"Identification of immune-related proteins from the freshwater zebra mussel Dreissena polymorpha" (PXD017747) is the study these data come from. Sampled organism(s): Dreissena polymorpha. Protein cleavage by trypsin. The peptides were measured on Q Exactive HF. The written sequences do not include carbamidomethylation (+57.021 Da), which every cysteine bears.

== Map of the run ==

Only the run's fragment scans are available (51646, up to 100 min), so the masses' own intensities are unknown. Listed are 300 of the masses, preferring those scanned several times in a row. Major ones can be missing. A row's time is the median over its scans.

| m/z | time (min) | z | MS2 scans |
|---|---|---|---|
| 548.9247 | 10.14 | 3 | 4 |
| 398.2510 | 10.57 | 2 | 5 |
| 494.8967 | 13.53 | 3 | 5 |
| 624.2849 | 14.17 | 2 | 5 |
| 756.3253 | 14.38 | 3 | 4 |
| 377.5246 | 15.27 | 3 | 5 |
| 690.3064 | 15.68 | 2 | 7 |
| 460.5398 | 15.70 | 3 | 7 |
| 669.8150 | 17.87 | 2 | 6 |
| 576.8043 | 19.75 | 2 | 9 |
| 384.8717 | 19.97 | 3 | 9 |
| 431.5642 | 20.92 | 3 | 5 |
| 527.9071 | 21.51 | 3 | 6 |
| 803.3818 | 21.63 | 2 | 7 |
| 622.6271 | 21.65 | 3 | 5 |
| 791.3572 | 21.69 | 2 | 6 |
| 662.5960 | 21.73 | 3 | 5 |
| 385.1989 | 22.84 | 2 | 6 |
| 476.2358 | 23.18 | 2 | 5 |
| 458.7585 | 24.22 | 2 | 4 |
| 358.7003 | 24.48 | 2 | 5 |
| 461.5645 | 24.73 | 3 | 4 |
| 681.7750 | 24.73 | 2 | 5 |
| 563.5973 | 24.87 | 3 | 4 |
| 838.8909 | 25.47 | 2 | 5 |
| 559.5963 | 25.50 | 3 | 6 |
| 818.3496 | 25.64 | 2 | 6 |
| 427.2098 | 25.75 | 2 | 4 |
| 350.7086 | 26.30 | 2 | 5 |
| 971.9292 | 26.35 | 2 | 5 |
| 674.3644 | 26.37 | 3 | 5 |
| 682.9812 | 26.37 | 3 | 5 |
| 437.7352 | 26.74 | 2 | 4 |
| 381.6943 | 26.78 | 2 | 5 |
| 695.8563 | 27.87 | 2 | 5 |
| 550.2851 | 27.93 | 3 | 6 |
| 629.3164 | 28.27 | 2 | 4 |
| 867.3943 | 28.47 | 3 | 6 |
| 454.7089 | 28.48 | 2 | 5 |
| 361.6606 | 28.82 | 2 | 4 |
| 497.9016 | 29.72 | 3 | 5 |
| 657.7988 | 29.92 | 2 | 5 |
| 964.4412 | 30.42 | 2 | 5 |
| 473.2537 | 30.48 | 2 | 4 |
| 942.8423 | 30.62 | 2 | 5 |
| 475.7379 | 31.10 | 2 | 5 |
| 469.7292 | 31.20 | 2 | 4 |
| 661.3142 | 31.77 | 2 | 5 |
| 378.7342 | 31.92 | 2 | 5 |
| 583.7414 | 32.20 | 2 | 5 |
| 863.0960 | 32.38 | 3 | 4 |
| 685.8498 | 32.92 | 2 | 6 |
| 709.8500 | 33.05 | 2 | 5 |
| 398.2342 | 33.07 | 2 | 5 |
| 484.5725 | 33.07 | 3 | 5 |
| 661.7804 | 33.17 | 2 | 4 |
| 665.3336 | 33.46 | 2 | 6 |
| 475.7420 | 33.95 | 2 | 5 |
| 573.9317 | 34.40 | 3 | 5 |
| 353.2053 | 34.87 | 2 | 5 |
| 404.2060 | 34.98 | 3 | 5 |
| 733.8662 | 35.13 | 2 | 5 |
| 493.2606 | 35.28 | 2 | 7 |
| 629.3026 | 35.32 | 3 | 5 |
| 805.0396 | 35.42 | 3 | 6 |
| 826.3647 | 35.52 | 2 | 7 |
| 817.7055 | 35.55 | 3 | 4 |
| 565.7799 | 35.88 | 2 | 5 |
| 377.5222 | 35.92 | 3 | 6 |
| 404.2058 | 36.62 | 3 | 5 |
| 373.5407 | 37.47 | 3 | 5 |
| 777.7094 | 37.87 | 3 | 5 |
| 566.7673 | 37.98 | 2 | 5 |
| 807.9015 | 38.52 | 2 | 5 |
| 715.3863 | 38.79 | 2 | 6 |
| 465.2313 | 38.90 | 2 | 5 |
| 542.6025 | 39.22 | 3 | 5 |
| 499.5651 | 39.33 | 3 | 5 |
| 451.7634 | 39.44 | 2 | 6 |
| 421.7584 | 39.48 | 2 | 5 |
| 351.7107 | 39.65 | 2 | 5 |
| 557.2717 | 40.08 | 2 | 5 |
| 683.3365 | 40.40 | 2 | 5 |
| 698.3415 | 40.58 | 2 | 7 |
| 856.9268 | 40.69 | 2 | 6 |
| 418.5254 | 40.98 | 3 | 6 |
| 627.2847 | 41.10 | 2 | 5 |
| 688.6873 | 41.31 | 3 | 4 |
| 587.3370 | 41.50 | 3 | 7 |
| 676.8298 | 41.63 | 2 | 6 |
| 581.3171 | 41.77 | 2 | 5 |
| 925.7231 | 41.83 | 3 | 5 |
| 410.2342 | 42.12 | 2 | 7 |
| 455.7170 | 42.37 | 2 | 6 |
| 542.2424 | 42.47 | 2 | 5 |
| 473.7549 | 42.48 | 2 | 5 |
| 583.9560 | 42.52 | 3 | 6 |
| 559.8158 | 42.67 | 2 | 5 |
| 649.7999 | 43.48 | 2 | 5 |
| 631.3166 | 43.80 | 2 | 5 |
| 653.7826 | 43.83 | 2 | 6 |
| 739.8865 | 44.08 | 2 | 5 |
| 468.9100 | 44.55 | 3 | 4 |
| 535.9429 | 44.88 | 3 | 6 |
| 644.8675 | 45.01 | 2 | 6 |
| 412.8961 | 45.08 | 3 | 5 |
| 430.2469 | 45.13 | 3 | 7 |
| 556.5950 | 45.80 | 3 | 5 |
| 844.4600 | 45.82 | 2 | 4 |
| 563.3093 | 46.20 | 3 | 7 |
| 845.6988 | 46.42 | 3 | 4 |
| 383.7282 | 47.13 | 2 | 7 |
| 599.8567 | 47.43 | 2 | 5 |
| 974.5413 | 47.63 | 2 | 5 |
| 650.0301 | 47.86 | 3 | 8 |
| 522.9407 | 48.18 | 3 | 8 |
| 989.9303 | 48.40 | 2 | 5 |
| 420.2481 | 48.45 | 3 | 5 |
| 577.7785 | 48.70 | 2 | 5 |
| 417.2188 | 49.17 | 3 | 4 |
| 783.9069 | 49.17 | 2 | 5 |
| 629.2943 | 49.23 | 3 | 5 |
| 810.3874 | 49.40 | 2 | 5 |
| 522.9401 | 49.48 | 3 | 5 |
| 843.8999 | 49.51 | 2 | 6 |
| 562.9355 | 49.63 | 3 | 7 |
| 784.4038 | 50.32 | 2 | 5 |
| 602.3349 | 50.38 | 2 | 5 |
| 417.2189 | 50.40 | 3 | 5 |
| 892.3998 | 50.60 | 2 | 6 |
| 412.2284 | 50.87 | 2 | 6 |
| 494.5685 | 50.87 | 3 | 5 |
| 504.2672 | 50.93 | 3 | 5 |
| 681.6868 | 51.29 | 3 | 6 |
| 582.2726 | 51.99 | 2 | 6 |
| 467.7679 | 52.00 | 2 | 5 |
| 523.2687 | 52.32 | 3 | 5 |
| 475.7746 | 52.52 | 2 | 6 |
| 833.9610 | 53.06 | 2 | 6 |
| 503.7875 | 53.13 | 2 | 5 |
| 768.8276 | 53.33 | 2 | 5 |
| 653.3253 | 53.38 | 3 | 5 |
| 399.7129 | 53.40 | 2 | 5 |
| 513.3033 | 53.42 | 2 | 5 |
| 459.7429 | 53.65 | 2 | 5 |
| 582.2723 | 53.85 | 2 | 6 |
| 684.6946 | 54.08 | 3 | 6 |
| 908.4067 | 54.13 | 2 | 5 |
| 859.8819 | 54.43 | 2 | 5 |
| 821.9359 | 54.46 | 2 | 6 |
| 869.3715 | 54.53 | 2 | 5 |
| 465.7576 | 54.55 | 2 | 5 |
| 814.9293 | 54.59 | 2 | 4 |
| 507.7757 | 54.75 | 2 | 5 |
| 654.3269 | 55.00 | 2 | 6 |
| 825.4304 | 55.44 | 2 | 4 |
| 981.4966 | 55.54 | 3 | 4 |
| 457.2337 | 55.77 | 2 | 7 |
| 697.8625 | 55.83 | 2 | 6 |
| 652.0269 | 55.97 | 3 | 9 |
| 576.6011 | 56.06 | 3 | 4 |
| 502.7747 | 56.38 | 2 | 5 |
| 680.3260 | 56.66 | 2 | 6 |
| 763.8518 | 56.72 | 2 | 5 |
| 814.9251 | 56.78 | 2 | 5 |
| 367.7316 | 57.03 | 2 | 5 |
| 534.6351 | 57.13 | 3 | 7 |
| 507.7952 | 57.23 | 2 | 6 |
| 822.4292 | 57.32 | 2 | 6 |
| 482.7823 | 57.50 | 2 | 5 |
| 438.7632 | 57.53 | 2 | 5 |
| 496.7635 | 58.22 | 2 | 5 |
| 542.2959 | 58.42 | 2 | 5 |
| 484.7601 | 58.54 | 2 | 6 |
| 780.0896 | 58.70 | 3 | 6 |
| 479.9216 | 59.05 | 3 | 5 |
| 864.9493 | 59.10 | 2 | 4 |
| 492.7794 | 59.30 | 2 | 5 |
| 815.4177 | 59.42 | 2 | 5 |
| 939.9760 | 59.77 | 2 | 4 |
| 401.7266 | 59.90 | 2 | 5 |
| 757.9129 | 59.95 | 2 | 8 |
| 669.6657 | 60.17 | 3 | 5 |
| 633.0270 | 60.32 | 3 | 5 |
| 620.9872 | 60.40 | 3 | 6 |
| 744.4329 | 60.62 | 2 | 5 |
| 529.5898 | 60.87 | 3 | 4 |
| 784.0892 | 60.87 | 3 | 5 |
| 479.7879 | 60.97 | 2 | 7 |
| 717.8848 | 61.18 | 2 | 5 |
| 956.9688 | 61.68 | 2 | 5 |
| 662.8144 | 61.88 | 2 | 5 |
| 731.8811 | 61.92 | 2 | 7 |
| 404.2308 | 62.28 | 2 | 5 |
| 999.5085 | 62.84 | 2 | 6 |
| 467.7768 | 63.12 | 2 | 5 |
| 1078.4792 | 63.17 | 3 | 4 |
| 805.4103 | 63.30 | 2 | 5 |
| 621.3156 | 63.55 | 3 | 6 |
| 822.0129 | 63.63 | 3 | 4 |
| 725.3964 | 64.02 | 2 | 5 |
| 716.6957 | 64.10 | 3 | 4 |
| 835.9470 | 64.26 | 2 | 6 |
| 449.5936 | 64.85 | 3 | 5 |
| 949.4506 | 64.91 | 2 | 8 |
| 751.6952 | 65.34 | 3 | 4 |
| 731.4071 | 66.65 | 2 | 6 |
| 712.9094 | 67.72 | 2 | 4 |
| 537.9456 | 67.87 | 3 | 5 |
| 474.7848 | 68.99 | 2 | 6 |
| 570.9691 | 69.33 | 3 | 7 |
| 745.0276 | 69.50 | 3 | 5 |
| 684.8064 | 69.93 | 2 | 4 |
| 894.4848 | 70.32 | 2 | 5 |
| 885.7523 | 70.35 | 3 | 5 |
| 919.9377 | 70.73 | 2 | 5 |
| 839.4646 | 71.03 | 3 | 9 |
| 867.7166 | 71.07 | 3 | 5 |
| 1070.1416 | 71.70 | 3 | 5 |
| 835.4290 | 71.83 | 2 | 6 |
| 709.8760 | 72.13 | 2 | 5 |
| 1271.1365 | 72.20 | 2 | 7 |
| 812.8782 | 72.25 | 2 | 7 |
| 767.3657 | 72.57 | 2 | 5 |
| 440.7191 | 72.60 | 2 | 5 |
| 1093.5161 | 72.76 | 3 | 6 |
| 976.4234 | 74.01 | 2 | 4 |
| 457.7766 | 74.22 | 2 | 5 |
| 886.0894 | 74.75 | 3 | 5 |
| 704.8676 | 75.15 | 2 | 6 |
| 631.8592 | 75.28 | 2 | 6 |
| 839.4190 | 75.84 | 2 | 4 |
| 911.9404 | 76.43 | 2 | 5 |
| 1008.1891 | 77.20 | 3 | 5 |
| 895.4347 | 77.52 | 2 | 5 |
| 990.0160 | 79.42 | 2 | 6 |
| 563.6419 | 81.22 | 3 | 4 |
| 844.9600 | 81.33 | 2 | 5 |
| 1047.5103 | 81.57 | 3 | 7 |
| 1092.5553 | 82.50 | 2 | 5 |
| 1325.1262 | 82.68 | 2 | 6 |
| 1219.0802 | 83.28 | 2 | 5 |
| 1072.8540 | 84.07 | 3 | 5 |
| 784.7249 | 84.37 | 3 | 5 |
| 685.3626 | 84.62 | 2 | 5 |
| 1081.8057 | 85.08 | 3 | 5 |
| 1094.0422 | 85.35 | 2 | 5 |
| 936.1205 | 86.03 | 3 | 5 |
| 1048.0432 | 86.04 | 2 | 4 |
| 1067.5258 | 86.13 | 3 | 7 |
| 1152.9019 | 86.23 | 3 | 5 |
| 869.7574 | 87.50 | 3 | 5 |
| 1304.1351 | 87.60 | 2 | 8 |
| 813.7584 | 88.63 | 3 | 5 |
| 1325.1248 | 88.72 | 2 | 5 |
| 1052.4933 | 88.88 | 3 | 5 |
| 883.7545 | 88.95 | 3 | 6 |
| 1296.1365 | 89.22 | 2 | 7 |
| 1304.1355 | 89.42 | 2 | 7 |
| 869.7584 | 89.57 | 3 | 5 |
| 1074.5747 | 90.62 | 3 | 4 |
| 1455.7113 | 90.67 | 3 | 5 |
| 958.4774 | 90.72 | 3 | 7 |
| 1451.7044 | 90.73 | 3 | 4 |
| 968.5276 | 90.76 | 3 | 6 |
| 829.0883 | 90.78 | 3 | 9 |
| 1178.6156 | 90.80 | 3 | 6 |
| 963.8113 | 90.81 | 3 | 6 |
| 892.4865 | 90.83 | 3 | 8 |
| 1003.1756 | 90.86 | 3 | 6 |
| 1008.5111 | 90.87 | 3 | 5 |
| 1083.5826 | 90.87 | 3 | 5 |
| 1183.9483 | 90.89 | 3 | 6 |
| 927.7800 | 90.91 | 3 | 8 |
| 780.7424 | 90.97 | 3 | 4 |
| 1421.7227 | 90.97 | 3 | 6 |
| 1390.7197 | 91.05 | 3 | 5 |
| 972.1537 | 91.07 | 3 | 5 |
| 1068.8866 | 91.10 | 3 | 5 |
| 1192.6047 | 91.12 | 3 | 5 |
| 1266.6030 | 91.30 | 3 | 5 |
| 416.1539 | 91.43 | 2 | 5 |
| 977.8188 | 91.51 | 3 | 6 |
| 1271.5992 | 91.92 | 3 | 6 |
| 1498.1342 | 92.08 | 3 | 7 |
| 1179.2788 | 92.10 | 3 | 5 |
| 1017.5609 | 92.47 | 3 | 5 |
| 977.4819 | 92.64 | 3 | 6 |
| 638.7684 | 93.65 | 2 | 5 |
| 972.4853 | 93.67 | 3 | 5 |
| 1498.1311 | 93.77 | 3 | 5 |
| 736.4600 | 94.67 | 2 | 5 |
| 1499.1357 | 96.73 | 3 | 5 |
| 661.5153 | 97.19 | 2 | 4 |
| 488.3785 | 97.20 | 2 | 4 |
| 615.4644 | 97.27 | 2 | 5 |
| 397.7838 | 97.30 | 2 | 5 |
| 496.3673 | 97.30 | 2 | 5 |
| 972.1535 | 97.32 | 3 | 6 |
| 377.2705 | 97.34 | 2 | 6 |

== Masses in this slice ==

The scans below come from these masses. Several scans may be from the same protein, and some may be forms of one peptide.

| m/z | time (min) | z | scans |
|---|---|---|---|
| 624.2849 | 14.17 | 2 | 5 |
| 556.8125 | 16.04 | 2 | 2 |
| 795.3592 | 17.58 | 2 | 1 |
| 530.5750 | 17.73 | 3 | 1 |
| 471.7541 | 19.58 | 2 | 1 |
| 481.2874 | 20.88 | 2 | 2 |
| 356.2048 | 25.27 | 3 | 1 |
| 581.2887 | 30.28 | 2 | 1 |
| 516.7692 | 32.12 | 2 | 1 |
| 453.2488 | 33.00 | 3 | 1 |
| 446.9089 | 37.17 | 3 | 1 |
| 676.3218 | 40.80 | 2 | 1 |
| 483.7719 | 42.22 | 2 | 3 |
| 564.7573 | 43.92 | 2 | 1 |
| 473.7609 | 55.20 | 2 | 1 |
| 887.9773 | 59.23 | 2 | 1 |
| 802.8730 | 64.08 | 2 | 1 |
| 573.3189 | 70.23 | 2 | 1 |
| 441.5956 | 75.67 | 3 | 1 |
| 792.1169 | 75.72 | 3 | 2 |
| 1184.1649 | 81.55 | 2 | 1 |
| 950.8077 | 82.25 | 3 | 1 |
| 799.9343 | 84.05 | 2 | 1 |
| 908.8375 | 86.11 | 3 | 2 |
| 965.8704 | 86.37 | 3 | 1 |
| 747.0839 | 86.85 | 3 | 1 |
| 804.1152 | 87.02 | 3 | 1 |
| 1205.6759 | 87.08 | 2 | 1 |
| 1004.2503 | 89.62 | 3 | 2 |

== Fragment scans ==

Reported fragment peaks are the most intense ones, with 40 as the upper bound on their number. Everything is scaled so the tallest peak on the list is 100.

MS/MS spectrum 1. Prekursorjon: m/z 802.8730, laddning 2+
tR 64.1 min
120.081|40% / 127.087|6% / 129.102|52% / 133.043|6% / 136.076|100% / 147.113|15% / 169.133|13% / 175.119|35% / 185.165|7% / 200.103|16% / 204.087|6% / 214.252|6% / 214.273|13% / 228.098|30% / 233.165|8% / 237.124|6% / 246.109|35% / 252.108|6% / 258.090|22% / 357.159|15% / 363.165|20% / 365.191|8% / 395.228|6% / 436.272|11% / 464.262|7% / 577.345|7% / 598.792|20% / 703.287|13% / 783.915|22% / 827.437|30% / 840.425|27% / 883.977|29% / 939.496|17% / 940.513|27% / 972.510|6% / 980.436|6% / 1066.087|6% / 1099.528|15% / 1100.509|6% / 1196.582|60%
Peaks accounted for: Imm-F at 120.081, y1-H2O at 129.102, Imm-C(cam) at 133.043, Imm-Y at 136.076, y1 at 147.113, b3-H2O at 228.098, b3 at 246.109, PC internal at 258.090, PCV internal at 357.159, y3 at 395.228, y10(2+) at 598.792, PCVSMQ internal at 703.287, y7 at 840.425, y8 at 939.496, y9 at 1099.528, y10 at 1196.582
Call: SGTYPCVSMQVFTK
Confidence: 0.99
Competing matches: none
From: C1q domain-containing protein (DPMN_190362, A0A9D4IBW5)

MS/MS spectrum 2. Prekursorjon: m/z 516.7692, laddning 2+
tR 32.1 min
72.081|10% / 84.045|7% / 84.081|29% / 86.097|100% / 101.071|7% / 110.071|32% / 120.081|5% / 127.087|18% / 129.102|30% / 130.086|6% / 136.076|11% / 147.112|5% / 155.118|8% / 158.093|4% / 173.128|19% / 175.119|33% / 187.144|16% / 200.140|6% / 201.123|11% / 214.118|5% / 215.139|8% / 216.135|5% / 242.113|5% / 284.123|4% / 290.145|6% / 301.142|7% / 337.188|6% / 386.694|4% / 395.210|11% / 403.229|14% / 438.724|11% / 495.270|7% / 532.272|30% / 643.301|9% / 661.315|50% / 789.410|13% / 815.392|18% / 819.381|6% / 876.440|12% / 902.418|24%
Peaks accounted for: no ion series assigned
Call: not identified

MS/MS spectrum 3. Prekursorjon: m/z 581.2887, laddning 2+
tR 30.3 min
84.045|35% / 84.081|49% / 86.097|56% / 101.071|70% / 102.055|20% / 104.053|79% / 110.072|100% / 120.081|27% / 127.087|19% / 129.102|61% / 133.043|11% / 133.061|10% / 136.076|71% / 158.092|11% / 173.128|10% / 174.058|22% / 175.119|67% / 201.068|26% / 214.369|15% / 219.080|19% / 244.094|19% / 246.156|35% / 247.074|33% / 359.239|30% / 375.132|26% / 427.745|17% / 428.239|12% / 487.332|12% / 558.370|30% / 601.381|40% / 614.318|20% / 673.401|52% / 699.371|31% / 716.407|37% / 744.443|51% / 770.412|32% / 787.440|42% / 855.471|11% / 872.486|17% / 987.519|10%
Peaks accounted for: Imm-Q-NH3 at 84.045, Imm-L/I at 86.097, Imm-Q at 101.071, Imm-M at 104.053, y1-NH3 at 158.092, y1 at 175.119, a2 at 219.080, DQ internal at 244.094, y2 at 246.156, b2 at 247.074, y3 at 359.239, b3 at 375.132, y5 at 601.381, y6-NH3 at 699.371, y6 at 716.407, y7-NH3 at 770.412, y7 at 787.440
Call: MDQADAK[Carbamyl]IAR
Confidence: 0.70
Competing matches: [Carbamyl]-MDQADAKIAR (confidence 0.10)
Same sequence; the site is what is uncertain.
From: Uncharacterized protein (DPMN_061560, A0A9D4C832), if the peptide is right

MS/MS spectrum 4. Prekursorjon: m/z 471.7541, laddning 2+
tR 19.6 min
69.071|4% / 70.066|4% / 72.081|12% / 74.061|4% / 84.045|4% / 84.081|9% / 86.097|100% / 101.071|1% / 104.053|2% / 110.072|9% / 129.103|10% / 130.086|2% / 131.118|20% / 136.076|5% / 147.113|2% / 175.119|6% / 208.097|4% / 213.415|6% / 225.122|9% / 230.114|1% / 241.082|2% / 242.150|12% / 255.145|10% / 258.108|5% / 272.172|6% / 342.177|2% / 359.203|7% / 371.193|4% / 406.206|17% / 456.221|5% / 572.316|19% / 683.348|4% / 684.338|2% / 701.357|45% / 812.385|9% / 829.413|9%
Peaks accounted for: Imm-P at 70.066, Imm-V at 72.081, Imm-E-H2O at 84.045, Imm-L/I at 86.097, Imm-Q at 101.071, y1 at 175.119, b2-NH3 at 225.122, QE-CO internal at 230.114, b2 at 242.150, y2-NH3 at 255.145, QE internal at 258.108, y2 at 272.172, y3-NH3 at 342.177, y3 at 359.203, b3 at 371.193, y7-H2O(2+) at 406.206, y4-NH3 at 456.221, y5 at 572.316, y6-H2O at 683.348, y6-NH3 at 684.338, y6 at 701.357, y7-NH3 at 812.385, y7 at 829.413
Call: IQEVNSPR
Confidence: 0.99
Competing matches: none
From: Uncharacterized protein (DPMN_061560, A0A9D4C832)

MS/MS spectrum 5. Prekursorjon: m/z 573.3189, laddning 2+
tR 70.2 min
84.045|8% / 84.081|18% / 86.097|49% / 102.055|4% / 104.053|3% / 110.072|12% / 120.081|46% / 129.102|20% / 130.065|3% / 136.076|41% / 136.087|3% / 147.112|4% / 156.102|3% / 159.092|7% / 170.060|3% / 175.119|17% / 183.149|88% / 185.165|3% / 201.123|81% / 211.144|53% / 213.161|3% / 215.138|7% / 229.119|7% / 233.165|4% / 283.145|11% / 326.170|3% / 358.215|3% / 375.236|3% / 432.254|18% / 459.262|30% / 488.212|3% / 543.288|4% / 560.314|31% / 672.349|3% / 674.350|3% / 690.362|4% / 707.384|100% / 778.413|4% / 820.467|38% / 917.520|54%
Peaks accounted for: Imm-Q-NH3 at 84.045, Imm-L/I at 86.097, Imm-F at 120.081, y1 at 175.119, IP-CO internal at 183.149, a2 at 201.123, IP internal at 211.144, b2 at 229.119, b3 at 326.170, PLF internal at 358.215, y3 at 375.236, y4 at 432.254, y8(2+) at 459.262, y5-NH3 at 543.288, y5 at 560.314, y6-NH3 at 690.362, y6 at 707.384, y7 at 820.467, y8 at 917.520
Call: DIPLFQGTVR
Confidence: 0.99
Competing matches: none
From: Cadherin domain-containing protein (DPMN_047793, A0A9D4D9H9)

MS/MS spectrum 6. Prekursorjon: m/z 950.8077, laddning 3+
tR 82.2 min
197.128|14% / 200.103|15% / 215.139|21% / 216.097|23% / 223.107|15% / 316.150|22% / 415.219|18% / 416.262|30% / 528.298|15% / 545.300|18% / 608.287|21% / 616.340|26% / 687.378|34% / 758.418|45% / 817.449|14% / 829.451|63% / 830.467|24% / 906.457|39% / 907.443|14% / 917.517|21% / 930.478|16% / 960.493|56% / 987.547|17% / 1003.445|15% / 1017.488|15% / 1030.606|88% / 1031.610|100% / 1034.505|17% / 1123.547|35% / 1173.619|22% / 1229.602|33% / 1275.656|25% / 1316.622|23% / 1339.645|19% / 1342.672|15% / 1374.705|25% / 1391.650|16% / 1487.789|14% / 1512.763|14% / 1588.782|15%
Peaks accounted for: a2 at 223.107, y4 at 416.262, y5 at 545.300, y6 at 616.340, y7 at 687.378, y8 at 758.418, y9 at 829.451, y10 at 960.493, b9 at 1003.445, y11 at 1123.547, b11 at 1229.602, b12 at 1316.622, b14 at 1512.763
Call: SYCEVLGGHLLSPVSQYMAAAAEGALR
Confidence: 0.40
Competing matches: none

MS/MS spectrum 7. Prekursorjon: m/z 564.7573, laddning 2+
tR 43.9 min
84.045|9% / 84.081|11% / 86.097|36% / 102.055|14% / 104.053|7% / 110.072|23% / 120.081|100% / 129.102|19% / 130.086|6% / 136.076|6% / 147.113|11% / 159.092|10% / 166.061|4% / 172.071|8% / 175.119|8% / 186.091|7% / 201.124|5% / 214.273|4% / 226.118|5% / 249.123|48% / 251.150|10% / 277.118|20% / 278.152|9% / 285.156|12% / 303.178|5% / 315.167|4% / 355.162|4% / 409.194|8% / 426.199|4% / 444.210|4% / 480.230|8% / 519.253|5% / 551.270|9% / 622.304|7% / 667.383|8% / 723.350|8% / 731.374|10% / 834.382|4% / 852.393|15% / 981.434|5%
Peaks accounted for: Imm-E-H2O at 84.045, Imm-K-NH3 at 84.081, Imm-E at 102.055, Imm-M at 104.053, Imm-F at 120.081, y1-H2O at 129.102, y1-NH3 at 130.086, y1 at 147.113, a2 at 249.123, b2 at 277.118, y2 at 278.152, TAAA internal at 315.167, y3 at 409.194, y4 at 480.230, y5 at 551.270, y6 at 622.304, y7 at 723.350, y8-H2O at 834.382, y8 at 852.393, y9 at 981.434
Call: FEETAAAMMK
Confidence: 0.99
Competing matches: none
From: Uncharacterized protein (DPMN_061560, A0A9D4C832)

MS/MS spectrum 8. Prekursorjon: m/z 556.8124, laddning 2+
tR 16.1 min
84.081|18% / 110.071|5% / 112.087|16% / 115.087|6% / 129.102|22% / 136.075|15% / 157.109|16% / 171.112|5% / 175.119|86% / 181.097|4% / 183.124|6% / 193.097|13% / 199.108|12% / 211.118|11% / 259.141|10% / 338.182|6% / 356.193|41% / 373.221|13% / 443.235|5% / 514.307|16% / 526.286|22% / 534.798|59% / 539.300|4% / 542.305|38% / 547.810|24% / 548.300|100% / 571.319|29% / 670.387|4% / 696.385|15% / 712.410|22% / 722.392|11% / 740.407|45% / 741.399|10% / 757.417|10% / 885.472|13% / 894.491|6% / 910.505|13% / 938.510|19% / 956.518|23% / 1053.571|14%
Peaks accounted for: Imm-R-NH3 at 112.087, y1-H2O at 157.109, y1 at 175.119, b3 at 443.235, precursor-H2O(2+) at 547.810, precursor-NH3(2+) at 548.300, y6 at 670.387, a8 at 910.505, b8 at 938.510, y8 at 956.518
Call: RK[Carbamyl]DEPIVGR
Confidence: 0.25
Competing matches: none
From: MD-2-related lipid-recognition domain-containing protein (DPMN_073217, A0A9D4BYM7), if the peptide is right

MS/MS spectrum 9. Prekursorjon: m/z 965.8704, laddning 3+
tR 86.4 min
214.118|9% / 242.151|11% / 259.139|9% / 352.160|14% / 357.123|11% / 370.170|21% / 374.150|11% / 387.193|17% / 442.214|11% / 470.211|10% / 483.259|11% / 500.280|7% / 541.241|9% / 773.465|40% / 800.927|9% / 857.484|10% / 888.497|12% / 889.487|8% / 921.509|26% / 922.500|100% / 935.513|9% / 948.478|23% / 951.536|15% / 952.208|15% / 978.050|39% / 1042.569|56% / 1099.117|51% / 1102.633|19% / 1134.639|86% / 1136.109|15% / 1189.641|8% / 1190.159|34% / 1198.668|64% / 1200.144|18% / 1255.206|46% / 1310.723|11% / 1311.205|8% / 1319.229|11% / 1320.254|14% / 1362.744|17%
Peaks accounted for: QL internal at 242.151, b2 at 259.139, b3-NH3 at 370.170, b3 at 387.193, b4-NH3 at 483.259, b4 at 500.280, y6 at 773.465, y13(2+) at 800.927, y14(2+) at 857.484, y7 at 888.497, y15(2+) at 921.509, y16(2+) at 978.050, y17(2+) at 1042.569, y18(2+) at 1099.117, y9 at 1102.633, y19(2+) at 1134.639, y20-H2O(2+) at 1189.641, y20-NH3(2+) at 1190.159, y20(2+) at 1198.668, y21(2+) at 1255.206, b22(2+) at 1310.723, y22(2+) at 1319.229, y23(2+) at 1362.744
Call: K[Carbamyl]SQLQALEIQLLQQELTDLREVTR
Confidence: 0.90
Competing matches: none
From: Uncharacterized protein (DPMN_104996, A0A9D4K1J1)

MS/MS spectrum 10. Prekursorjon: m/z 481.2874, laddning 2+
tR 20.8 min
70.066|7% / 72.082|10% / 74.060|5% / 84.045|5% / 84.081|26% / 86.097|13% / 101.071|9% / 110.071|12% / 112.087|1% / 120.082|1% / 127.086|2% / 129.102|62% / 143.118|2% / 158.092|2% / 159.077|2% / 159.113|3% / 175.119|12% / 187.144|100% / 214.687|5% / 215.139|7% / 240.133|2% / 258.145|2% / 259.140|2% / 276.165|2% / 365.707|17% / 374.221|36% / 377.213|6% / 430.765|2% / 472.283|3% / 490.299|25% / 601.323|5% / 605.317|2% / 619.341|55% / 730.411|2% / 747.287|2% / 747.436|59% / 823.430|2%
Peaks accounted for: a1 at 74.060, Imm-E-H2O at 84.045, Imm-K-NH3 at 84.081, Imm-L/I at 86.097, Imm-R-NH3 at 112.087, y1-NH3 at 158.092, y1 at 175.119, a2 at 187.144, b2 at 215.139, KE-H2O internal at 240.133, KE internal at 258.145, y2-NH3 at 259.140, y2 at 276.165, y6-NH3(2+) at 365.707, y6(2+) at 374.221, y3 at 377.213, y7(2+) at 430.765, y4 at 490.299, y5-H2O at 601.323, y5 at 619.341, y6-NH3 at 730.411, y6 at 747.436
Call: TIKELTTR
Confidence: 0.99
Competing matches: none
From: Uncharacterized protein (DPMN_061560, A0A9D4C832)

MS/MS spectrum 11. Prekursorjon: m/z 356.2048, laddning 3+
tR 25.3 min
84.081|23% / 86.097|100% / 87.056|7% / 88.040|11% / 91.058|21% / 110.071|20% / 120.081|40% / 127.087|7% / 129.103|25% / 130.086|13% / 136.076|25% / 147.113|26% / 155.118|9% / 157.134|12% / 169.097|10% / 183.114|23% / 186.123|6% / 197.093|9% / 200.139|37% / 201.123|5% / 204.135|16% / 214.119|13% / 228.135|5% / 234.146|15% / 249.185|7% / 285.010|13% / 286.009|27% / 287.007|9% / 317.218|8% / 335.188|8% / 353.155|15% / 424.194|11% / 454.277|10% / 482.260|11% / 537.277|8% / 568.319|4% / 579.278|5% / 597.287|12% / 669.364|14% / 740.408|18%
Peaks accounted for: Imm-K-NH3 at 84.081, Imm-L/I at 86.097, Imm-N at 87.056, Imm-H at 110.071, y1-H2O at 129.103, y1-NH3 at 130.086, y1 at 147.113, a2 at 186.123, b2-NH3 at 197.093, NL-CO internal at 200.139, y2 at 204.135, b2 at 214.119, NL internal at 228.135, y3 at 317.218, y6(2+) at 335.188, TNH internal at 353.155, ATNH internal at 424.194, y4 at 454.277, b5-NH3 at 482.260, y5 at 568.319, y6 at 669.364, y7 at 740.408
Call: VNLATNHIGK
Confidence: 0.99
Competing matches: none
From: Cadherin domain-containing protein (DPMN_047793, A0A9D4D9H9)

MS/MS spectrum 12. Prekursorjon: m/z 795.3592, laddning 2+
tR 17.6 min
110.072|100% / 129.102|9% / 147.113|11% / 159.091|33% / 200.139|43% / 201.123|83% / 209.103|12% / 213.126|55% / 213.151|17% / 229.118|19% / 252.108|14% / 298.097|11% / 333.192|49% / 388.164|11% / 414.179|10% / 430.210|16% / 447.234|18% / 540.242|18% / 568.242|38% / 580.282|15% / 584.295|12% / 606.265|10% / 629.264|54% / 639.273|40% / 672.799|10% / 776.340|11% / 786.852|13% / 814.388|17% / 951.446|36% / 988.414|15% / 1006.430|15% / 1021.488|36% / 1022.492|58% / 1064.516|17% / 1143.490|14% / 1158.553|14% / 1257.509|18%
Peaks accounted for: Imm-H at 110.072, y1-H2O at 129.102, y1 at 147.113, Imm-W at 159.091, a2 at 201.123, HA internal at 209.103, b2 at 229.118, HN internal at 252.108, y2 at 333.192, y3-NH3 at 430.210, y3 at 447.234, a5 at 540.242, b5 at 568.242, y9(2+) at 580.282, y4 at 584.295, b11(2+) at 629.264, b6 at 639.273, y11-NH3(2+) at 672.799, b7 at 776.340, precursor-NH3(2+) at 786.852, y6 at 814.388, y7 at 951.446, b9-H2O at 988.414, b9 at 1006.430, y8 at 1022.492, b10 at 1143.490, b11 at 1257.509
Call: DISDHAHTEHNWK
Confidence: 0.99
Competing matches: none
From: Uncharacterized protein (DPMN_104996, A0A9D4K1J1)

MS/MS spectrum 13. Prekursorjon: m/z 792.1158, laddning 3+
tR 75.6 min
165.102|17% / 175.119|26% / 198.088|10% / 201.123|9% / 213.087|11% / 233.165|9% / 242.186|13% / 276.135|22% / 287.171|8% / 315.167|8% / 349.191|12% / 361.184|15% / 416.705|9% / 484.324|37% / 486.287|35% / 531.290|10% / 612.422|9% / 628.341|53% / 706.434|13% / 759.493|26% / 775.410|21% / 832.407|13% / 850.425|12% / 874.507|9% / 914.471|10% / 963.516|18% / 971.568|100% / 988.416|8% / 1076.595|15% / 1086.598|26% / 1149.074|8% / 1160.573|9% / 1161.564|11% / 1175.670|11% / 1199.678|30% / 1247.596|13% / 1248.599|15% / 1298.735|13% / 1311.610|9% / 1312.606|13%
Peaks accounted for: y1 at 175.119, y12-H2O(2+) at 628.341, b13(2+) at 706.434, y17-NH3(2+) at 914.471, b11 at 1199.678, b12 at 1298.735
Call: ITALKNALICTVLASAGQQRSR via the M+3 peak
Confidence: 0.40
Competing matches: SIHARHPDLGGTVLLLRCLSR via the M+3 peak (confidence 0.15)
Different peptides fit this precursor.
From: COP9 signalosome complex subunit 4 (DPMN_027047, A0A9D4LSC8), if the peptide is right

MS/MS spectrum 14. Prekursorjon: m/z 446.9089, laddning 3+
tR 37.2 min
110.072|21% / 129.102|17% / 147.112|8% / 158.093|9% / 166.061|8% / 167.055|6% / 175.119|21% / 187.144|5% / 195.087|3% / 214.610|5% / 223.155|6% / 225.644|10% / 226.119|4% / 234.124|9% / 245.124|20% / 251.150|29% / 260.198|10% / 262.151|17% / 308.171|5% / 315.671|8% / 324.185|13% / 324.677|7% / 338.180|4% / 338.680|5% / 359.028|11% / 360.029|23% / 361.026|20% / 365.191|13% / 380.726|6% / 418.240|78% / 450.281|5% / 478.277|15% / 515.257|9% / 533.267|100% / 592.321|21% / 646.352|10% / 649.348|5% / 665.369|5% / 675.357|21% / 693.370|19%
Peaks accounted for: Imm-H at 110.072, y1-NH3 at 158.093, y1 at 175.119, HG internal at 195.087, a2 at 223.155, y2-NH3 at 245.124, b2 at 251.150, y2 at 262.151, b3 at 308.171, b7-H2O(2+) at 338.180, b4 at 365.191, y4 at 418.240, a5 at 450.281, b5 at 478.277, y5-H2O at 515.257, y5 at 533.267, b6 at 592.321, y6 at 646.352, a7 at 665.369, b7-H2O at 675.357, b7 at 693.370
Call: LHGGLNTLDGVSR
Confidence: 0.99
Competing matches: none
From: Uncharacterized protein (DPMN_061560, A0A9D4C832)

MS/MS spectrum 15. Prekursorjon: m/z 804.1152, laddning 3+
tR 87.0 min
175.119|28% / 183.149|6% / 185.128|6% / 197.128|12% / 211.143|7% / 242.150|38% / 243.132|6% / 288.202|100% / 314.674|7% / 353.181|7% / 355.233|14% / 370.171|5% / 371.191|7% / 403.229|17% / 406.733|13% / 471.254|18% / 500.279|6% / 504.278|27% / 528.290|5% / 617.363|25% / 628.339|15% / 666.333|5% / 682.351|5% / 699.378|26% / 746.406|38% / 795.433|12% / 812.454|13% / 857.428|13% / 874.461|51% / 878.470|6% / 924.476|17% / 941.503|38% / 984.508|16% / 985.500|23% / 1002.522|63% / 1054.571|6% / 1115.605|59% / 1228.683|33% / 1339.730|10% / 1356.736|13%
Against scan 9, the neutral mass is about 485.27 Da lighter. Recurring here: scan 9's b4. Moved by the same mass: that scan's y6 to 288.202 (y2 here), y7 to 403.229 (y3 here), y9 to 617.363 (y5 here).
Peaks accounted for: y1 at 175.119, AL internal at 185.128, QL internal at 242.150, LE internal at 243.132, y2 at 288.202, b5(2+) at 314.674, EIQ-H2O internal at 353.181, IQL internal at 355.233, b3-NH3 at 370.171, EIQ internal at 371.191, y3 at 403.229, b7(2+) at 406.733, b8(2+) at 471.254, b4 at 500.279, y4 at 504.278, y5 at 617.363, b5 at 628.339, b6-NH3 at 682.351, b6 at 699.378, y6 at 746.406, b7-NH3 at 795.433, b7 at 812.454, y7-NH3 at 857.428, y7 at 874.461, b8-NH3 at 924.476, b8 at 941.503, y8-H2O at 984.508, y8-NH3 at 985.500, y8 at 1002.522, b9 at 1054.571, y9 at 1115.605, y10 at 1228.683, y11-NH3 at 1339.730, y11 at 1356.736
Call: [Carbamyl]-KSQLQALEIQLLQQELTDLR
Confidence: 0.75
Competing matches: K[Carbamyl]SQLQALEIQLLQQELTDLR (confidence 0.15)
Same sequence; the site is what is uncertain.
From: Uncharacterized protein (DPMN_104996, A0A9D4K1J1)

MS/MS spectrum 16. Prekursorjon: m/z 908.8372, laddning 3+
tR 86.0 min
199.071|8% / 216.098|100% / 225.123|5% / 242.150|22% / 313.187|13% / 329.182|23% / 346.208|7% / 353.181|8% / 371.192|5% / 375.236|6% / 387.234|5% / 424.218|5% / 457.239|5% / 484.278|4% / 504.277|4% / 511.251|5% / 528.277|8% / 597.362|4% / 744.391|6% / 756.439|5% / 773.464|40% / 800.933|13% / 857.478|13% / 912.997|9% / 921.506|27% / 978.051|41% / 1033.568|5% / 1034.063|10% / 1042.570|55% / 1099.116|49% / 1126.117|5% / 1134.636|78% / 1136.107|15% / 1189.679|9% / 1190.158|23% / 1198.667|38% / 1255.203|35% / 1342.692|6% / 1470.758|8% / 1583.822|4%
Relative to scan 9, the neutral mass is about 171.10 Da lighter. Shared peaks include that scan's y14(2+), y15(2+), y16(2+), y17(2+), y18(2+), y19(2+), y20(2+) and y21(2+). Shifted by that mass: that scan's b3 to 216.098 (b2 here), b4 to 329.182 (b3 here).
Peaks accounted for: b2-NH3 at 199.071, b2 at 216.098, QL internal at 242.150, LQA internal at 313.187, b3 at 329.182, EIQ-H2O internal at 353.181, EIQ internal at 371.192, y3 at 375.236, y6(2+) at 387.234, b4 at 457.239, LEIQ internal at 484.278, y4 at 504.277, b5-NH3 at 511.251, b5 at 528.277, y12(2+) at 744.391, y6-NH3 at 756.439, y6 at 773.464, y13(2+) at 800.933, y14(2+) at 857.478, y15-NH3(2+) at 912.997, y15(2+) at 921.506, y16(2+) at 978.051, y17-H2O(2+) at 1033.568, y17-NH3(2+) at 1034.063, y17(2+) at 1042.570, y18(2+) at 1099.116, y19-NH3(2+) at 1126.117, y19(2+) at 1134.636, y20-NH3(2+) at 1190.158, y20(2+) at 1198.667, y21(2+) at 1255.203, y11-NH3 at 1342.692, y12-NH3 at 1470.758, y13-NH3 at 1583.822
Call: SQLQALEIQLLQQELTDLREVTR
Confidence: 0.99
Competing matches: none
From: Uncharacterized protein (DPMN_104996, A0A9D4K1J1)

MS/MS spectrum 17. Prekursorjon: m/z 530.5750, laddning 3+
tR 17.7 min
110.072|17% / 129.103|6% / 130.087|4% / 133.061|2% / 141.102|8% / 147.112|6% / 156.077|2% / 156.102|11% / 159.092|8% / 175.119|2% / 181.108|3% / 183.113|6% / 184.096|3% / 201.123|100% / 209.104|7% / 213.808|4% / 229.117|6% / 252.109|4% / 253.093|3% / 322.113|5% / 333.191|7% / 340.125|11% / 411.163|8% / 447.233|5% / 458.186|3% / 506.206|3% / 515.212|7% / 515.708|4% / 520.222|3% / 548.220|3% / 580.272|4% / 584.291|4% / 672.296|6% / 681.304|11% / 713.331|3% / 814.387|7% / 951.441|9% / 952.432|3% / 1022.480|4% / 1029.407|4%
The same neutral mass as scan 12, at another charge and at about the same time. Recurring here: scan 12's y1, y2, y3, y4, y6, y7, y8 and y9(2+).
Peaks accounted for: Imm-H at 110.072, y1-H2O at 129.103, y1-NH3 at 130.087, y1 at 147.112, Imm-W at 159.092, HA-CO internal at 181.108, a2 at 201.123, HA internal at 209.104, b2 at 229.117, HN internal at 252.109, DH internal at 253.093, SDH-H2O internal at 322.113, y2 at 333.191, SDH internal at 340.125, SDHA internal at 411.163, y3 at 447.233, y9(2+) at 580.272, y4 at 584.291, y11-H2O(2+) at 672.296, y11(2+) at 681.304, y5 at 713.331, y6 at 814.387, y7 at 951.441, y8 at 1022.480
Call: DISDHAHTEHNWK
Confidence: 0.99
Competing matches: none
From: Uncharacterized protein (DPMN_104996, A0A9D4K1J1)

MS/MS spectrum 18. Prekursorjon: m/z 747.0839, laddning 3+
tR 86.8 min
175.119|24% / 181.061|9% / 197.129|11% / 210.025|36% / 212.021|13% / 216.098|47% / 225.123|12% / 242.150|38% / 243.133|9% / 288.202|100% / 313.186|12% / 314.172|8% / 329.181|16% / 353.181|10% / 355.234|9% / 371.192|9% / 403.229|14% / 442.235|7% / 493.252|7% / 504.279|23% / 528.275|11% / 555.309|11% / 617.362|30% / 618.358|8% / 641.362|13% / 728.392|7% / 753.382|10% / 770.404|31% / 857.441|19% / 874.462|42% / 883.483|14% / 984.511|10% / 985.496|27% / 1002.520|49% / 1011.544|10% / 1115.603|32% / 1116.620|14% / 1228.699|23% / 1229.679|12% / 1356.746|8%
Compared with scan 16, this peptide measures about 485.26 Da lighter. Shared peaks include that scan's b2, b3 and b5. Shifted by that mass: that scan's y6 to 288.202 (y2 here).
Peaks accounted for: y1 at 175.119, b2 at 216.098, LE-H2O internal at 225.123, QL internal at 242.150, LE internal at 243.133, y2 at 288.202, LQA internal at 313.186, ALE internal at 314.172, b3 at 329.181, EIQ-H2O internal at 353.181, IQL internal at 355.234, EIQ internal at 371.192, y3 at 403.229, y8-NH3(2+) at 493.252, y4 at 504.279, b5 at 528.275, y5 at 617.362, b6 at 641.362, y6-H2O at 728.392, b7-NH3 at 753.382, b7 at 770.404, y7-NH3 at 857.441, y7 at 874.462, b8 at 883.483, y8-H2O at 984.511, y8-NH3 at 985.496, y8 at 1002.520, b9 at 1011.544, y9 at 1115.603, y11 at 1356.746
Call: SQLQALEIQLLQQELTDLR
Confidence: 0.99
Competing matches: none
From: Uncharacterized protein (DPMN_104996, A0A9D4K1J1)

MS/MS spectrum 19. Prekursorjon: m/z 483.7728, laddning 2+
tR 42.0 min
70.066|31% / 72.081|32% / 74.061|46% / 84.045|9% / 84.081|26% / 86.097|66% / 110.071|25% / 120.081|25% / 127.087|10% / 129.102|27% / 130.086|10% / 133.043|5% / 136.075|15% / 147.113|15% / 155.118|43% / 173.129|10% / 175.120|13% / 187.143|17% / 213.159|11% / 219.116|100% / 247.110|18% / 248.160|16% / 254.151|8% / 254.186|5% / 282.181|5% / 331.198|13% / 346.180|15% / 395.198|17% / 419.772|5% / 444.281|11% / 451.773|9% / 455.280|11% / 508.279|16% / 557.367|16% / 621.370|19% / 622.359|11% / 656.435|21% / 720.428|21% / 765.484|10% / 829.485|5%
Peaks accounted for: Imm-T at 74.061, Imm-K-NH3 at 84.081, Imm-L/I at 86.097, y1-H2O at 129.102, y1-NH3 at 130.086, y1 at 147.113, y2 at 248.160, y3-CH4SO at 331.198, b3 at 346.180, y3 at 395.198, y4-CH4SO at 444.281, precursor-CH4SO(2+) at 451.773, y4 at 508.279, y5-CH4SO at 557.367, y5 at 621.370
Call: MLTILM[Oxidation]TK
Confidence: 0.85
Competing matches: none
From: Huntingtin (DPMN_165455, A0A9D4EXM4)

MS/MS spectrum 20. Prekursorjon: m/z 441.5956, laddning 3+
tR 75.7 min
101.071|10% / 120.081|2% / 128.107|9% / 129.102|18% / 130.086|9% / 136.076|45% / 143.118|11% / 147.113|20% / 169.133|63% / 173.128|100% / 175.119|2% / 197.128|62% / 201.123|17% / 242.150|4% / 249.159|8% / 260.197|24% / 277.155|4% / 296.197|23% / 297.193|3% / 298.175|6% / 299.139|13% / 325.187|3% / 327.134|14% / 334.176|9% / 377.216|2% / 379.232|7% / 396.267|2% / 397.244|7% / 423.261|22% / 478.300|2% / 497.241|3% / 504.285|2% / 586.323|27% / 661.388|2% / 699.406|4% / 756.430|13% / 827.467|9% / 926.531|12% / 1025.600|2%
Peaks accounted for: y1-H2O at 129.102, y1-NH3 at 130.086, Imm-Y at 136.076, y1 at 147.113, VP-CO internal at 169.133, a2 at 173.128, VP internal at 197.128, b2 at 201.123, AGL internal at 242.150, LY-CO internal at 249.159, y2 at 260.197, LY internal at 277.155, VPV internal at 296.197, b3 at 298.175, YY-CO internal at 299.139, YY internal at 327.134, GLY internal at 334.176, b4-H2O at 379.232, b4 at 397.244, y3 at 423.261, b5-H2O at 478.300, GLYY internal at 497.241, y4 at 586.323, y5 at 699.406, y6 at 756.430, y7 at 827.467, y8 at 926.531, y9 at 1025.600
Call: TVPVVAGLYYLK
Confidence: 0.99
Competing matches: none
From: Uncharacterized protein (DPMN_069854, A0A9D3Z1Y8)

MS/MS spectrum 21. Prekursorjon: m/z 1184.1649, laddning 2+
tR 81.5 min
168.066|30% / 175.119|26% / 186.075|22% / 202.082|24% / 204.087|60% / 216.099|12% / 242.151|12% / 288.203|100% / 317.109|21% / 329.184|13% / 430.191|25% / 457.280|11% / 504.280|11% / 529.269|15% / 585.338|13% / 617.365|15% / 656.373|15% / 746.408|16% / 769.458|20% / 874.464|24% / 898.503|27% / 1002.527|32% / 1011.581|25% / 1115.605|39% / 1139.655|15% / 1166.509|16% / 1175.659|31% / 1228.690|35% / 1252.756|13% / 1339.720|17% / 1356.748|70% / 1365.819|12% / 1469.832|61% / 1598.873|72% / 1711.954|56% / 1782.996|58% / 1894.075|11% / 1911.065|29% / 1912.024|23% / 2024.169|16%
Relative to scan 18, this peptide measures about 128.09 Da heavier. Shared peaks include that scan's y1, y2, y4, y5, y7, y8, y9 and y11. Moved by the same mass: scan 18's b5 to 656.373 (b6 here), b6 to 769.458 (b7 here), b7 to 898.503 (b8 here), b8 to 1011.581 (b9 here), b9 to 1139.655 (b10 here).
Peaks accounted for: y1 at 175.119, SQ internal at 216.099, QL internal at 242.151, y2 at 288.203, SQL internal at 329.184, b4 at 457.280, y4 at 504.280, b5 at 585.338, y5 at 617.365, b6 at 656.373, y6 at 746.408, b7 at 769.458, y7 at 874.464, b8 at 898.503, y8 at 1002.527, b9 at 1011.581, y9 at 1115.605, b10 at 1139.655, precursor-NH3(2+) at 1175.659, y10 at 1228.690, y11-NH3 at 1339.720, y11 at 1356.748, b12 at 1365.819, y12 at 1469.832, y13 at 1598.873, y14 at 1711.954, y15 at 1782.996, y16 at 1911.065, y17 at 2024.169
Call: KSQLQALEIQLLQQELTDLR
Confidence: 0.99
Competing matches: none
From: Uncharacterized protein (DPMN_104996, A0A9D4K1J1)

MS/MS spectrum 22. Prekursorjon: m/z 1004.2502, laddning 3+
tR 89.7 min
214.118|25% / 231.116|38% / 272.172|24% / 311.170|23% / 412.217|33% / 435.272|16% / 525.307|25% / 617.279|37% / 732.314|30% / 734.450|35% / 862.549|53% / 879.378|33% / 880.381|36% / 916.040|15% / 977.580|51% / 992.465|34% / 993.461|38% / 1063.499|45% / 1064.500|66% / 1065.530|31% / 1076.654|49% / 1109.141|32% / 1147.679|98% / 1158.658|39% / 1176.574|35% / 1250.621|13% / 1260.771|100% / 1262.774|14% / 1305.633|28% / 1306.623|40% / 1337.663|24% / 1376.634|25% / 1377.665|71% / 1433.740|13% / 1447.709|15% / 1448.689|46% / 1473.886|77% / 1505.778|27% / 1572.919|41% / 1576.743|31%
Peaks accounted for: no ion series assigned
Call: unassigned
Seems to contain ions of: MVVTGAAAEIALFDACNPR [z=2] - b2 at 231.116, y2 at 272.172, y5 at 617.279, y6 at 732.314, y7 at 879.378, y8 at 992.465, y9 at 1063.499, y11 at 1305.633, y13 at 1447.709

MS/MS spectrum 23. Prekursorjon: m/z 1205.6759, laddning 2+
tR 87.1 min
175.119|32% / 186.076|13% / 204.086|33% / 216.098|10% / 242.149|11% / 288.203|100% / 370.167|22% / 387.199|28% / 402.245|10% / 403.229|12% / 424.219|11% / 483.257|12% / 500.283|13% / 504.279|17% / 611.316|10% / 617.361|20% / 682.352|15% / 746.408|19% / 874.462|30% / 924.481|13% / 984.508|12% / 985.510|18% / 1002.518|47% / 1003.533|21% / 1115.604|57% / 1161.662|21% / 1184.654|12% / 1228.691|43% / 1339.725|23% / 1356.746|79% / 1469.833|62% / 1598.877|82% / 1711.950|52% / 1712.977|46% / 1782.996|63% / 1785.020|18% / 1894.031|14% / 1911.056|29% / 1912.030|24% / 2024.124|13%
Relative to scan 21, this peptide measures about 43.02 Da heavier. The peaks in common include that scan's y9, y10, y11, y12, y13, y14, y15 and y16.
Peaks accounted for: y1 at 175.119, SQ internal at 216.098, QL internal at 242.149, y2 at 288.203, b3-NH3 at 370.167, b3 at 387.199, y3 at 403.229, b4-NH3 at 483.257, b4 at 500.283, y4 at 504.279, b5-NH3 at 611.316, y5 at 617.361, b6-NH3 at 682.352, y6 at 746.408, y7 at 874.462, b8-NH3 at 924.481, y8-H2O at 984.508, y8 at 1002.518, y9 at 1115.604, y10 at 1228.691, y11-NH3 at 1339.725, y11 at 1356.746, y12 at 1469.833, y13 at 1598.877, y14 at 1711.950, y15 at 1782.996, y16-NH3 at 1894.031, y16 at 1911.056, y17 at 2024.124
Call: K[Carbamyl]SQLQALEIQLLQQELTDLR
Confidence: 0.80
Competing matches: [Carbamyl]-KSQLQALEIQLLQQELTDLR (confidence 0.10)
Same sequence; the site is what is uncertain.
From: Uncharacterized protein (DPMN_104996, A0A9D4K1J1)

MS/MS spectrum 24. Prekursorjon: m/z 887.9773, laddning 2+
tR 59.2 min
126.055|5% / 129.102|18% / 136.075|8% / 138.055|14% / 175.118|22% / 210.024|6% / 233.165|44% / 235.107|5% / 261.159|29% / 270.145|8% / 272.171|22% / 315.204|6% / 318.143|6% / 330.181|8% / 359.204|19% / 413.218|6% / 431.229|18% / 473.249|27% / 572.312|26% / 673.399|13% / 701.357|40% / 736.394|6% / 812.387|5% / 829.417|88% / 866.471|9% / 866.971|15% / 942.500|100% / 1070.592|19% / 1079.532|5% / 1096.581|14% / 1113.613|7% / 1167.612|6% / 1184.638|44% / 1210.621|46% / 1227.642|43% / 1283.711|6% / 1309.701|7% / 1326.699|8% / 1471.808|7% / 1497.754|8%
Relative to scan 4, this peptide measures about 832.45 Da heavier. The peaks in common include that scan's y1, y2, y3, y5, y6 and y7.
Peaks accounted for: y1 at 175.118, a2 at 233.165, FS internal at 235.107, b2 at 261.159, y2 at 272.171, b3-H2O at 330.181, y3 at 359.204, b4-H2O at 431.229, y4 at 473.249, y5 at 572.312, y6 at 701.357, y7-NH3 at 812.387, y7 at 829.417, y8 at 942.500, y9-NH3 at 1096.581, y9 at 1113.613, y10-NH3 at 1210.621, y10 at 1227.642, y11-NH3 at 1309.701, y11 at 1326.699, y13-NH3 at 1497.754
Call: LFSTVNK[Carbamyl]IQEVNSPR
Confidence: 0.85
Competing matches: none
From: Uncharacterized protein (DPMN_061560, A0A9D4C832)

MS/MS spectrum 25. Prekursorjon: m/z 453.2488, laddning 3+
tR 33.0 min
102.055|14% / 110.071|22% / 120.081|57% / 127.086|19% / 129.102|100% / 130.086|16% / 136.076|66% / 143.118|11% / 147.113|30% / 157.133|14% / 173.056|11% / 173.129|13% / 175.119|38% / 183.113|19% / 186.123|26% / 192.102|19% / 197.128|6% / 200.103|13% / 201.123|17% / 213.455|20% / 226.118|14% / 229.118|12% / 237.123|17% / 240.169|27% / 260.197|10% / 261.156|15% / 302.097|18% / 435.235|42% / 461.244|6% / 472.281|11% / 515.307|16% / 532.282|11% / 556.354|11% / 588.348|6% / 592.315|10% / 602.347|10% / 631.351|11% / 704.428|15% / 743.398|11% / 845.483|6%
Peaks accounted for: Imm-E at 102.055, y1-H2O at 129.102, y1-NH3 at 130.086, y1 at 147.113, a2 at 201.123, b2 at 229.118, y2 at 261.156, b8(2+) at 435.235, y8(2+) at 472.281, y5 at 602.347
Call: LDGEVNKLEVNK
Confidence: 0.99
Competing matches: none
From: a variant or close relative of Uncharacterized protein (DPMN_061560, A0A9D4C832)

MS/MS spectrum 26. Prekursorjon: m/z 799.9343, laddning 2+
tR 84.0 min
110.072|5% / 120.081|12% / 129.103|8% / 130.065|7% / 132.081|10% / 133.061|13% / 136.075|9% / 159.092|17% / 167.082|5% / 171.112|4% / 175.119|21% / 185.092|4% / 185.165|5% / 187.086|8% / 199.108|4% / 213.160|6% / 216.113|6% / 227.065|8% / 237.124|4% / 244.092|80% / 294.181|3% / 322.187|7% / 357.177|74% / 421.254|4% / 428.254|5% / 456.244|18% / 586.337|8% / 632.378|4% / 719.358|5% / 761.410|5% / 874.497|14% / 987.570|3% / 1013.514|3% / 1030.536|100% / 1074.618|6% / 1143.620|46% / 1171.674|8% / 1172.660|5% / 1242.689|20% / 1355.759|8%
Peaks accounted for: Imm-F at 120.081, Imm-Y at 136.075, PT-CO internal at 171.112, y1 at 175.119, LV-CO internal at 185.165, PT internal at 199.108, LV internal at 213.160, b2-NH3 at 227.065, b2 at 244.092, b3 at 357.177, a4 at 428.254, b4 at 456.244, y5 at 719.358, y8-NH3 at 1013.514, y8 at 1030.536, y9 at 1143.620, y10 at 1242.689
Call: DQLVIPTIYFYAR
Confidence: 0.99
Competing matches: none
From: C1q domain-containing protein (DPMN_190362, A0A9D4IBW5)

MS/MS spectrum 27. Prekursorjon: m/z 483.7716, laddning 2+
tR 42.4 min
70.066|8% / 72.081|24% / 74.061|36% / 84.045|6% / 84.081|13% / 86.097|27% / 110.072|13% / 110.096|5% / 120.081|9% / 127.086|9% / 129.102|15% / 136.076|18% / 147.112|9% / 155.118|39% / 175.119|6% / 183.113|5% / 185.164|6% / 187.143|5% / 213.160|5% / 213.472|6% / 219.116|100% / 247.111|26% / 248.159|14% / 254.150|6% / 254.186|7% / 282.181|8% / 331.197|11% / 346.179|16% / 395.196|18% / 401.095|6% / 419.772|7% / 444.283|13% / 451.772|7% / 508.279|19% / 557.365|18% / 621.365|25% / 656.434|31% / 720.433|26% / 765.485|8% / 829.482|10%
Same precursor as scan 19 and at about the same time. Recurring here: that scan's b3, y1, y2, y3, y4 and y5.
Peaks accounted for: Imm-T at 74.061, Imm-K-NH3 at 84.081, Imm-L/I at 86.097, y1-H2O at 129.102, y1 at 147.112, y2 at 248.159, y3-CH4SO at 331.197, b3 at 346.179, y3 at 395.196, y4-CH4SO at 444.283, precursor-CH4SO(2+) at 451.772, y4 at 508.279, y5-CH4SO at 557.365, y5 at 621.365
Call: MLTILM[Oxidation]TK
Confidence: 0.85
Competing matches: none
From: Huntingtin (DPMN_165455, A0A9D4EXM4)

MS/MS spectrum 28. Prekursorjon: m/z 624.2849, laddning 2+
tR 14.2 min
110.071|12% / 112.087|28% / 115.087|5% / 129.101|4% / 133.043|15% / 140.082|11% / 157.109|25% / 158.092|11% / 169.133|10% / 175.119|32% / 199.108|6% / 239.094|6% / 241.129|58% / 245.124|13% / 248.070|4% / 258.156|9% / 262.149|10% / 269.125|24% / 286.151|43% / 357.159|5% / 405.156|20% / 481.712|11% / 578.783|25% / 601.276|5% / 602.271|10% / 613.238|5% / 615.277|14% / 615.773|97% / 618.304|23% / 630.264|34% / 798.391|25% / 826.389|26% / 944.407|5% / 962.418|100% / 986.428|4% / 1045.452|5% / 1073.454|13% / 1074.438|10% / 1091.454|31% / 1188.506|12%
Peaks accounted for: Imm-R-NH3 at 112.087, Imm-C(cam) at 133.043, y1-H2O at 157.109, y1-NH3 at 158.092, y1 at 175.119, y2-NH3 at 245.124, SC internal at 248.070, a2 at 258.156, y2 at 262.149, b2-NH3 at 269.125, b2 at 286.151, CPV internal at 357.159, y3-NH3 at 405.156, y8(2+) at 481.712, y5-NH3 at 601.276, a5 at 602.271, b5-NH3 at 613.238, precursor-H2O(2+) at 615.277, precursor-NH3(2+) at 615.773, y5 at 618.304, b5 at 630.264, a7 at 798.391, b7 at 826.389, y8-H2O at 944.407, y8 at 962.418, b8 at 986.428, a9 at 1045.452, b9 at 1073.454, y9-NH3 at 1074.438, y9 at 1091.454
Call: REPSCPVCSR
Confidence: 0.99
Competing matches: none
From: C1q domain-containing protein (DPMN_190362, A0A9D4IBW5)

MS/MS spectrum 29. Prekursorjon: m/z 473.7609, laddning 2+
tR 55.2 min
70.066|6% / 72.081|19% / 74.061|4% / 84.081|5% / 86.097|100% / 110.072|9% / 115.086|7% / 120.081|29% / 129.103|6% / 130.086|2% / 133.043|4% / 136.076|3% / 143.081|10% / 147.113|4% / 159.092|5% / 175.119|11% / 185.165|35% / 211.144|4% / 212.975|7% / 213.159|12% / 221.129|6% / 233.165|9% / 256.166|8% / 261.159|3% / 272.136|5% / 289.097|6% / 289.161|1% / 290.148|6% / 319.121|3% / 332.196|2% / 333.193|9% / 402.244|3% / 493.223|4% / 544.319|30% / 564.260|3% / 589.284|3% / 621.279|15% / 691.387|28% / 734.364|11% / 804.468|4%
Peaks accounted for: Imm-V at 72.081, Imm-K-NH3 at 84.081, Imm-L/I at 86.097, y1-H2O at 129.103, y1-NH3 at 130.086, Imm-C(cam) at 133.043, y1 at 147.113, Imm-W at 159.092, a2 at 185.165, b2 at 213.159, GAC internal at 289.097, y2 at 333.193, y3 at 493.223, y4 at 564.260, y5 at 621.279, y6 at 734.364
Call: LVIGACWK
Confidence: 0.99
Competing matches: none
From: Cadherin domain-containing protein (DPMN_047793, A0A9D4D9H9)

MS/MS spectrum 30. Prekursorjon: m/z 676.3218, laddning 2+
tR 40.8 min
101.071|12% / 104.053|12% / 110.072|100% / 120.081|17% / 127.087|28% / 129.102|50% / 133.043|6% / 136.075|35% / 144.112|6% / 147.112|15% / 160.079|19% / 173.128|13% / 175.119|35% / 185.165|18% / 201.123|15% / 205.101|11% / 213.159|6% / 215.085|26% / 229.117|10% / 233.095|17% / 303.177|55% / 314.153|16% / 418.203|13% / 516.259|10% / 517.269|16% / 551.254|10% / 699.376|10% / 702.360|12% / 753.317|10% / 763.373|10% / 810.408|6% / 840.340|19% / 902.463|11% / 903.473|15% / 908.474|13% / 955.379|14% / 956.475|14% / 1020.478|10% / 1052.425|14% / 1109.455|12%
Peaks accounted for: Imm-Q at 101.071, Imm-M at 104.053, y1 at 175.119, a2 at 205.101, b2-H2O at 215.085, b2 at 233.095, y2 at 303.177, b3-H2O at 314.153, y3 at 418.203, y4 at 517.269, y6-CH4SO at 699.376, y6 at 763.373, y8-CH4SO at 956.475, y8 at 1020.478
Call: MTVEQM[Oxidation]VVDQR
Confidence: 0.99
Competing matches: none
From: Uncharacterized protein (DPMN_061560, A0A9D4C832)

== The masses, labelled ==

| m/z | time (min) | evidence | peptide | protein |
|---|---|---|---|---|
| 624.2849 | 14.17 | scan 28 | REPSCPVCSR | C1q domain-containing protein (A0A9D4IBW5) |
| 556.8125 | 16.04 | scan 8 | RK[Carbamyl]DEPIVGR (only a guess) | MD-2-related lipid-recognition domain-containing protein (A0A9D4BYM7), if the peptide is right |
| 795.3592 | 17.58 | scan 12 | DISDHAHTEHNWK | Uncharacterized protein (A0A9D4K1J1) |
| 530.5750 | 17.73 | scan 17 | DISDHAHTEHNWK | Uncharacterized protein (A0A9D4K1J1) |
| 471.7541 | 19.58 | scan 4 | IQEVNSPR | Uncharacterized protein (A0A9D4C832) |
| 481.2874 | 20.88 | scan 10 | TIKELTTR | Uncharacterized protein (A0A9D4C832) |
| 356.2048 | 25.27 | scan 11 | VNLATNHIGK | Cadherin domain-containing protein (A0A9D4D9H9) |
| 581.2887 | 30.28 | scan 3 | MDQADAK[Carbamyl]IAR (uncertain) | Uncharacterized protein (A0A9D4C832), if the peptide is right |
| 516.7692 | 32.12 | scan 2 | no label | - |
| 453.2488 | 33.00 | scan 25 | LDGEVNKLEVNK | a variant or close relative of Uncharacterized protein (A0A9D4C832) |
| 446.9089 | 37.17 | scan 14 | LHGGLNTLDGVSR | Uncharacterized protein (A0A9D4C832) |
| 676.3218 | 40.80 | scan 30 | MTVEQM[Oxidation]VVDQR | Uncharacterized protein (A0A9D4C832) |
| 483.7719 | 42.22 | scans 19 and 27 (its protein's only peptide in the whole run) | MLTILM[Oxidation]TK | Huntingtin (A0A9D4EXM4) (rests on one peptide) |
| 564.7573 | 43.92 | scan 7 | FEETAAAMMK | Uncharacterized protein (A0A9D4C832) |
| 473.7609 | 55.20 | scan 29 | LVIGACWK | Cadherin domain-containing protein (A0A9D4D9H9) |
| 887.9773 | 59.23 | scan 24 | LFSTVNK[Carbamyl]IQEVNSPR | Uncharacterized protein (A0A9D4C832) |
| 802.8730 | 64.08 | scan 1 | SGTYPCVSMQVFTK | C1q domain-containing protein (A0A9D4IBW5) |
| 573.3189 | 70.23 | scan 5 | DIPLFQGTVR | Cadherin domain-containing protein (A0A9D4D9H9) |
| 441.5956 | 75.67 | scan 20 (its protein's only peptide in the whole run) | TVPVVAGLYYLK | Uncharacterized protein (A0A9D3Z1Y8) (rests on one peptide) |
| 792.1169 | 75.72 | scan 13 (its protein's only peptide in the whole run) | ITALKNALICTVLASAGQQRSR via the M+3 peak (only a guess) | COP9 signalosome complex subunit 4 (A0A9D4LSC8), if the peptide is right (rests on one peptide) |
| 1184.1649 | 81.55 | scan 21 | KSQLQALEIQLLQQELTDLR | Uncharacterized protein (A0A9D4K1J1) |
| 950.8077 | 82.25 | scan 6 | SYCEVLGGHLLSPVSQYMAAAAEGALR (only a guess) | - |
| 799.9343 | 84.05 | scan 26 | DQLVIPTIYFYAR | C1q domain-containing protein (A0A9D4IBW5) |
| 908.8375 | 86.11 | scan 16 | SQLQALEIQLLQQELTDLREVTR | Uncharacterized protein (A0A9D4K1J1) |
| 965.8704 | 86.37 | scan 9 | K[Carbamyl]SQLQALEIQLLQQELTDLREVTR | Uncharacterized protein (A0A9D4K1J1) |
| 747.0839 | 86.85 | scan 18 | SQLQALEIQLLQQELTDLR | Uncharacterized protein (A0A9D4K1J1) |
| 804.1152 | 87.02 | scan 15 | [Carbamyl]-KSQLQALEIQLLQQELTDLR (site uncertain) | Uncharacterized protein (A0A9D4K1J1) |
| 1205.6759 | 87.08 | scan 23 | K[Carbamyl]SQLQALEIQLLQQELTDLR (site uncertain) | Uncharacterized protein (A0A9D4K1J1) |
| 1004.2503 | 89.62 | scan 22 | no label | - |

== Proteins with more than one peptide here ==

- Scans 1, 26 and 28: 3 peptides of C1q domain-containing protein (DPMN_190362, A0A9D4IBW5). These scans cover residues 7-16, 115-127 and 200-213 of its 249 residues.
- Scans 4, 7, 10, 14, 24, 25 and 30: 7 peptides of Uncharacterized protein (DPMN_061560, A0A9D4C832) or of its close relatives. Scan 3 may belong here too.
- Scans 5, 11 and 29: 3 peptides of Cadherin domain-containing protein (DPMN_047793, A0A9D4D9H9). These scans cover residues 39-48, 295-304 and 513-520 of its 581 residues.
- Scans 9, 12, 15, 16, 17, 18, 21 and 23: 5 peptides of Uncharacterized protein (DPMN_104996, A0A9D4K1J1). These scans cover residues 7-30 and 52-64 of its 122 residues.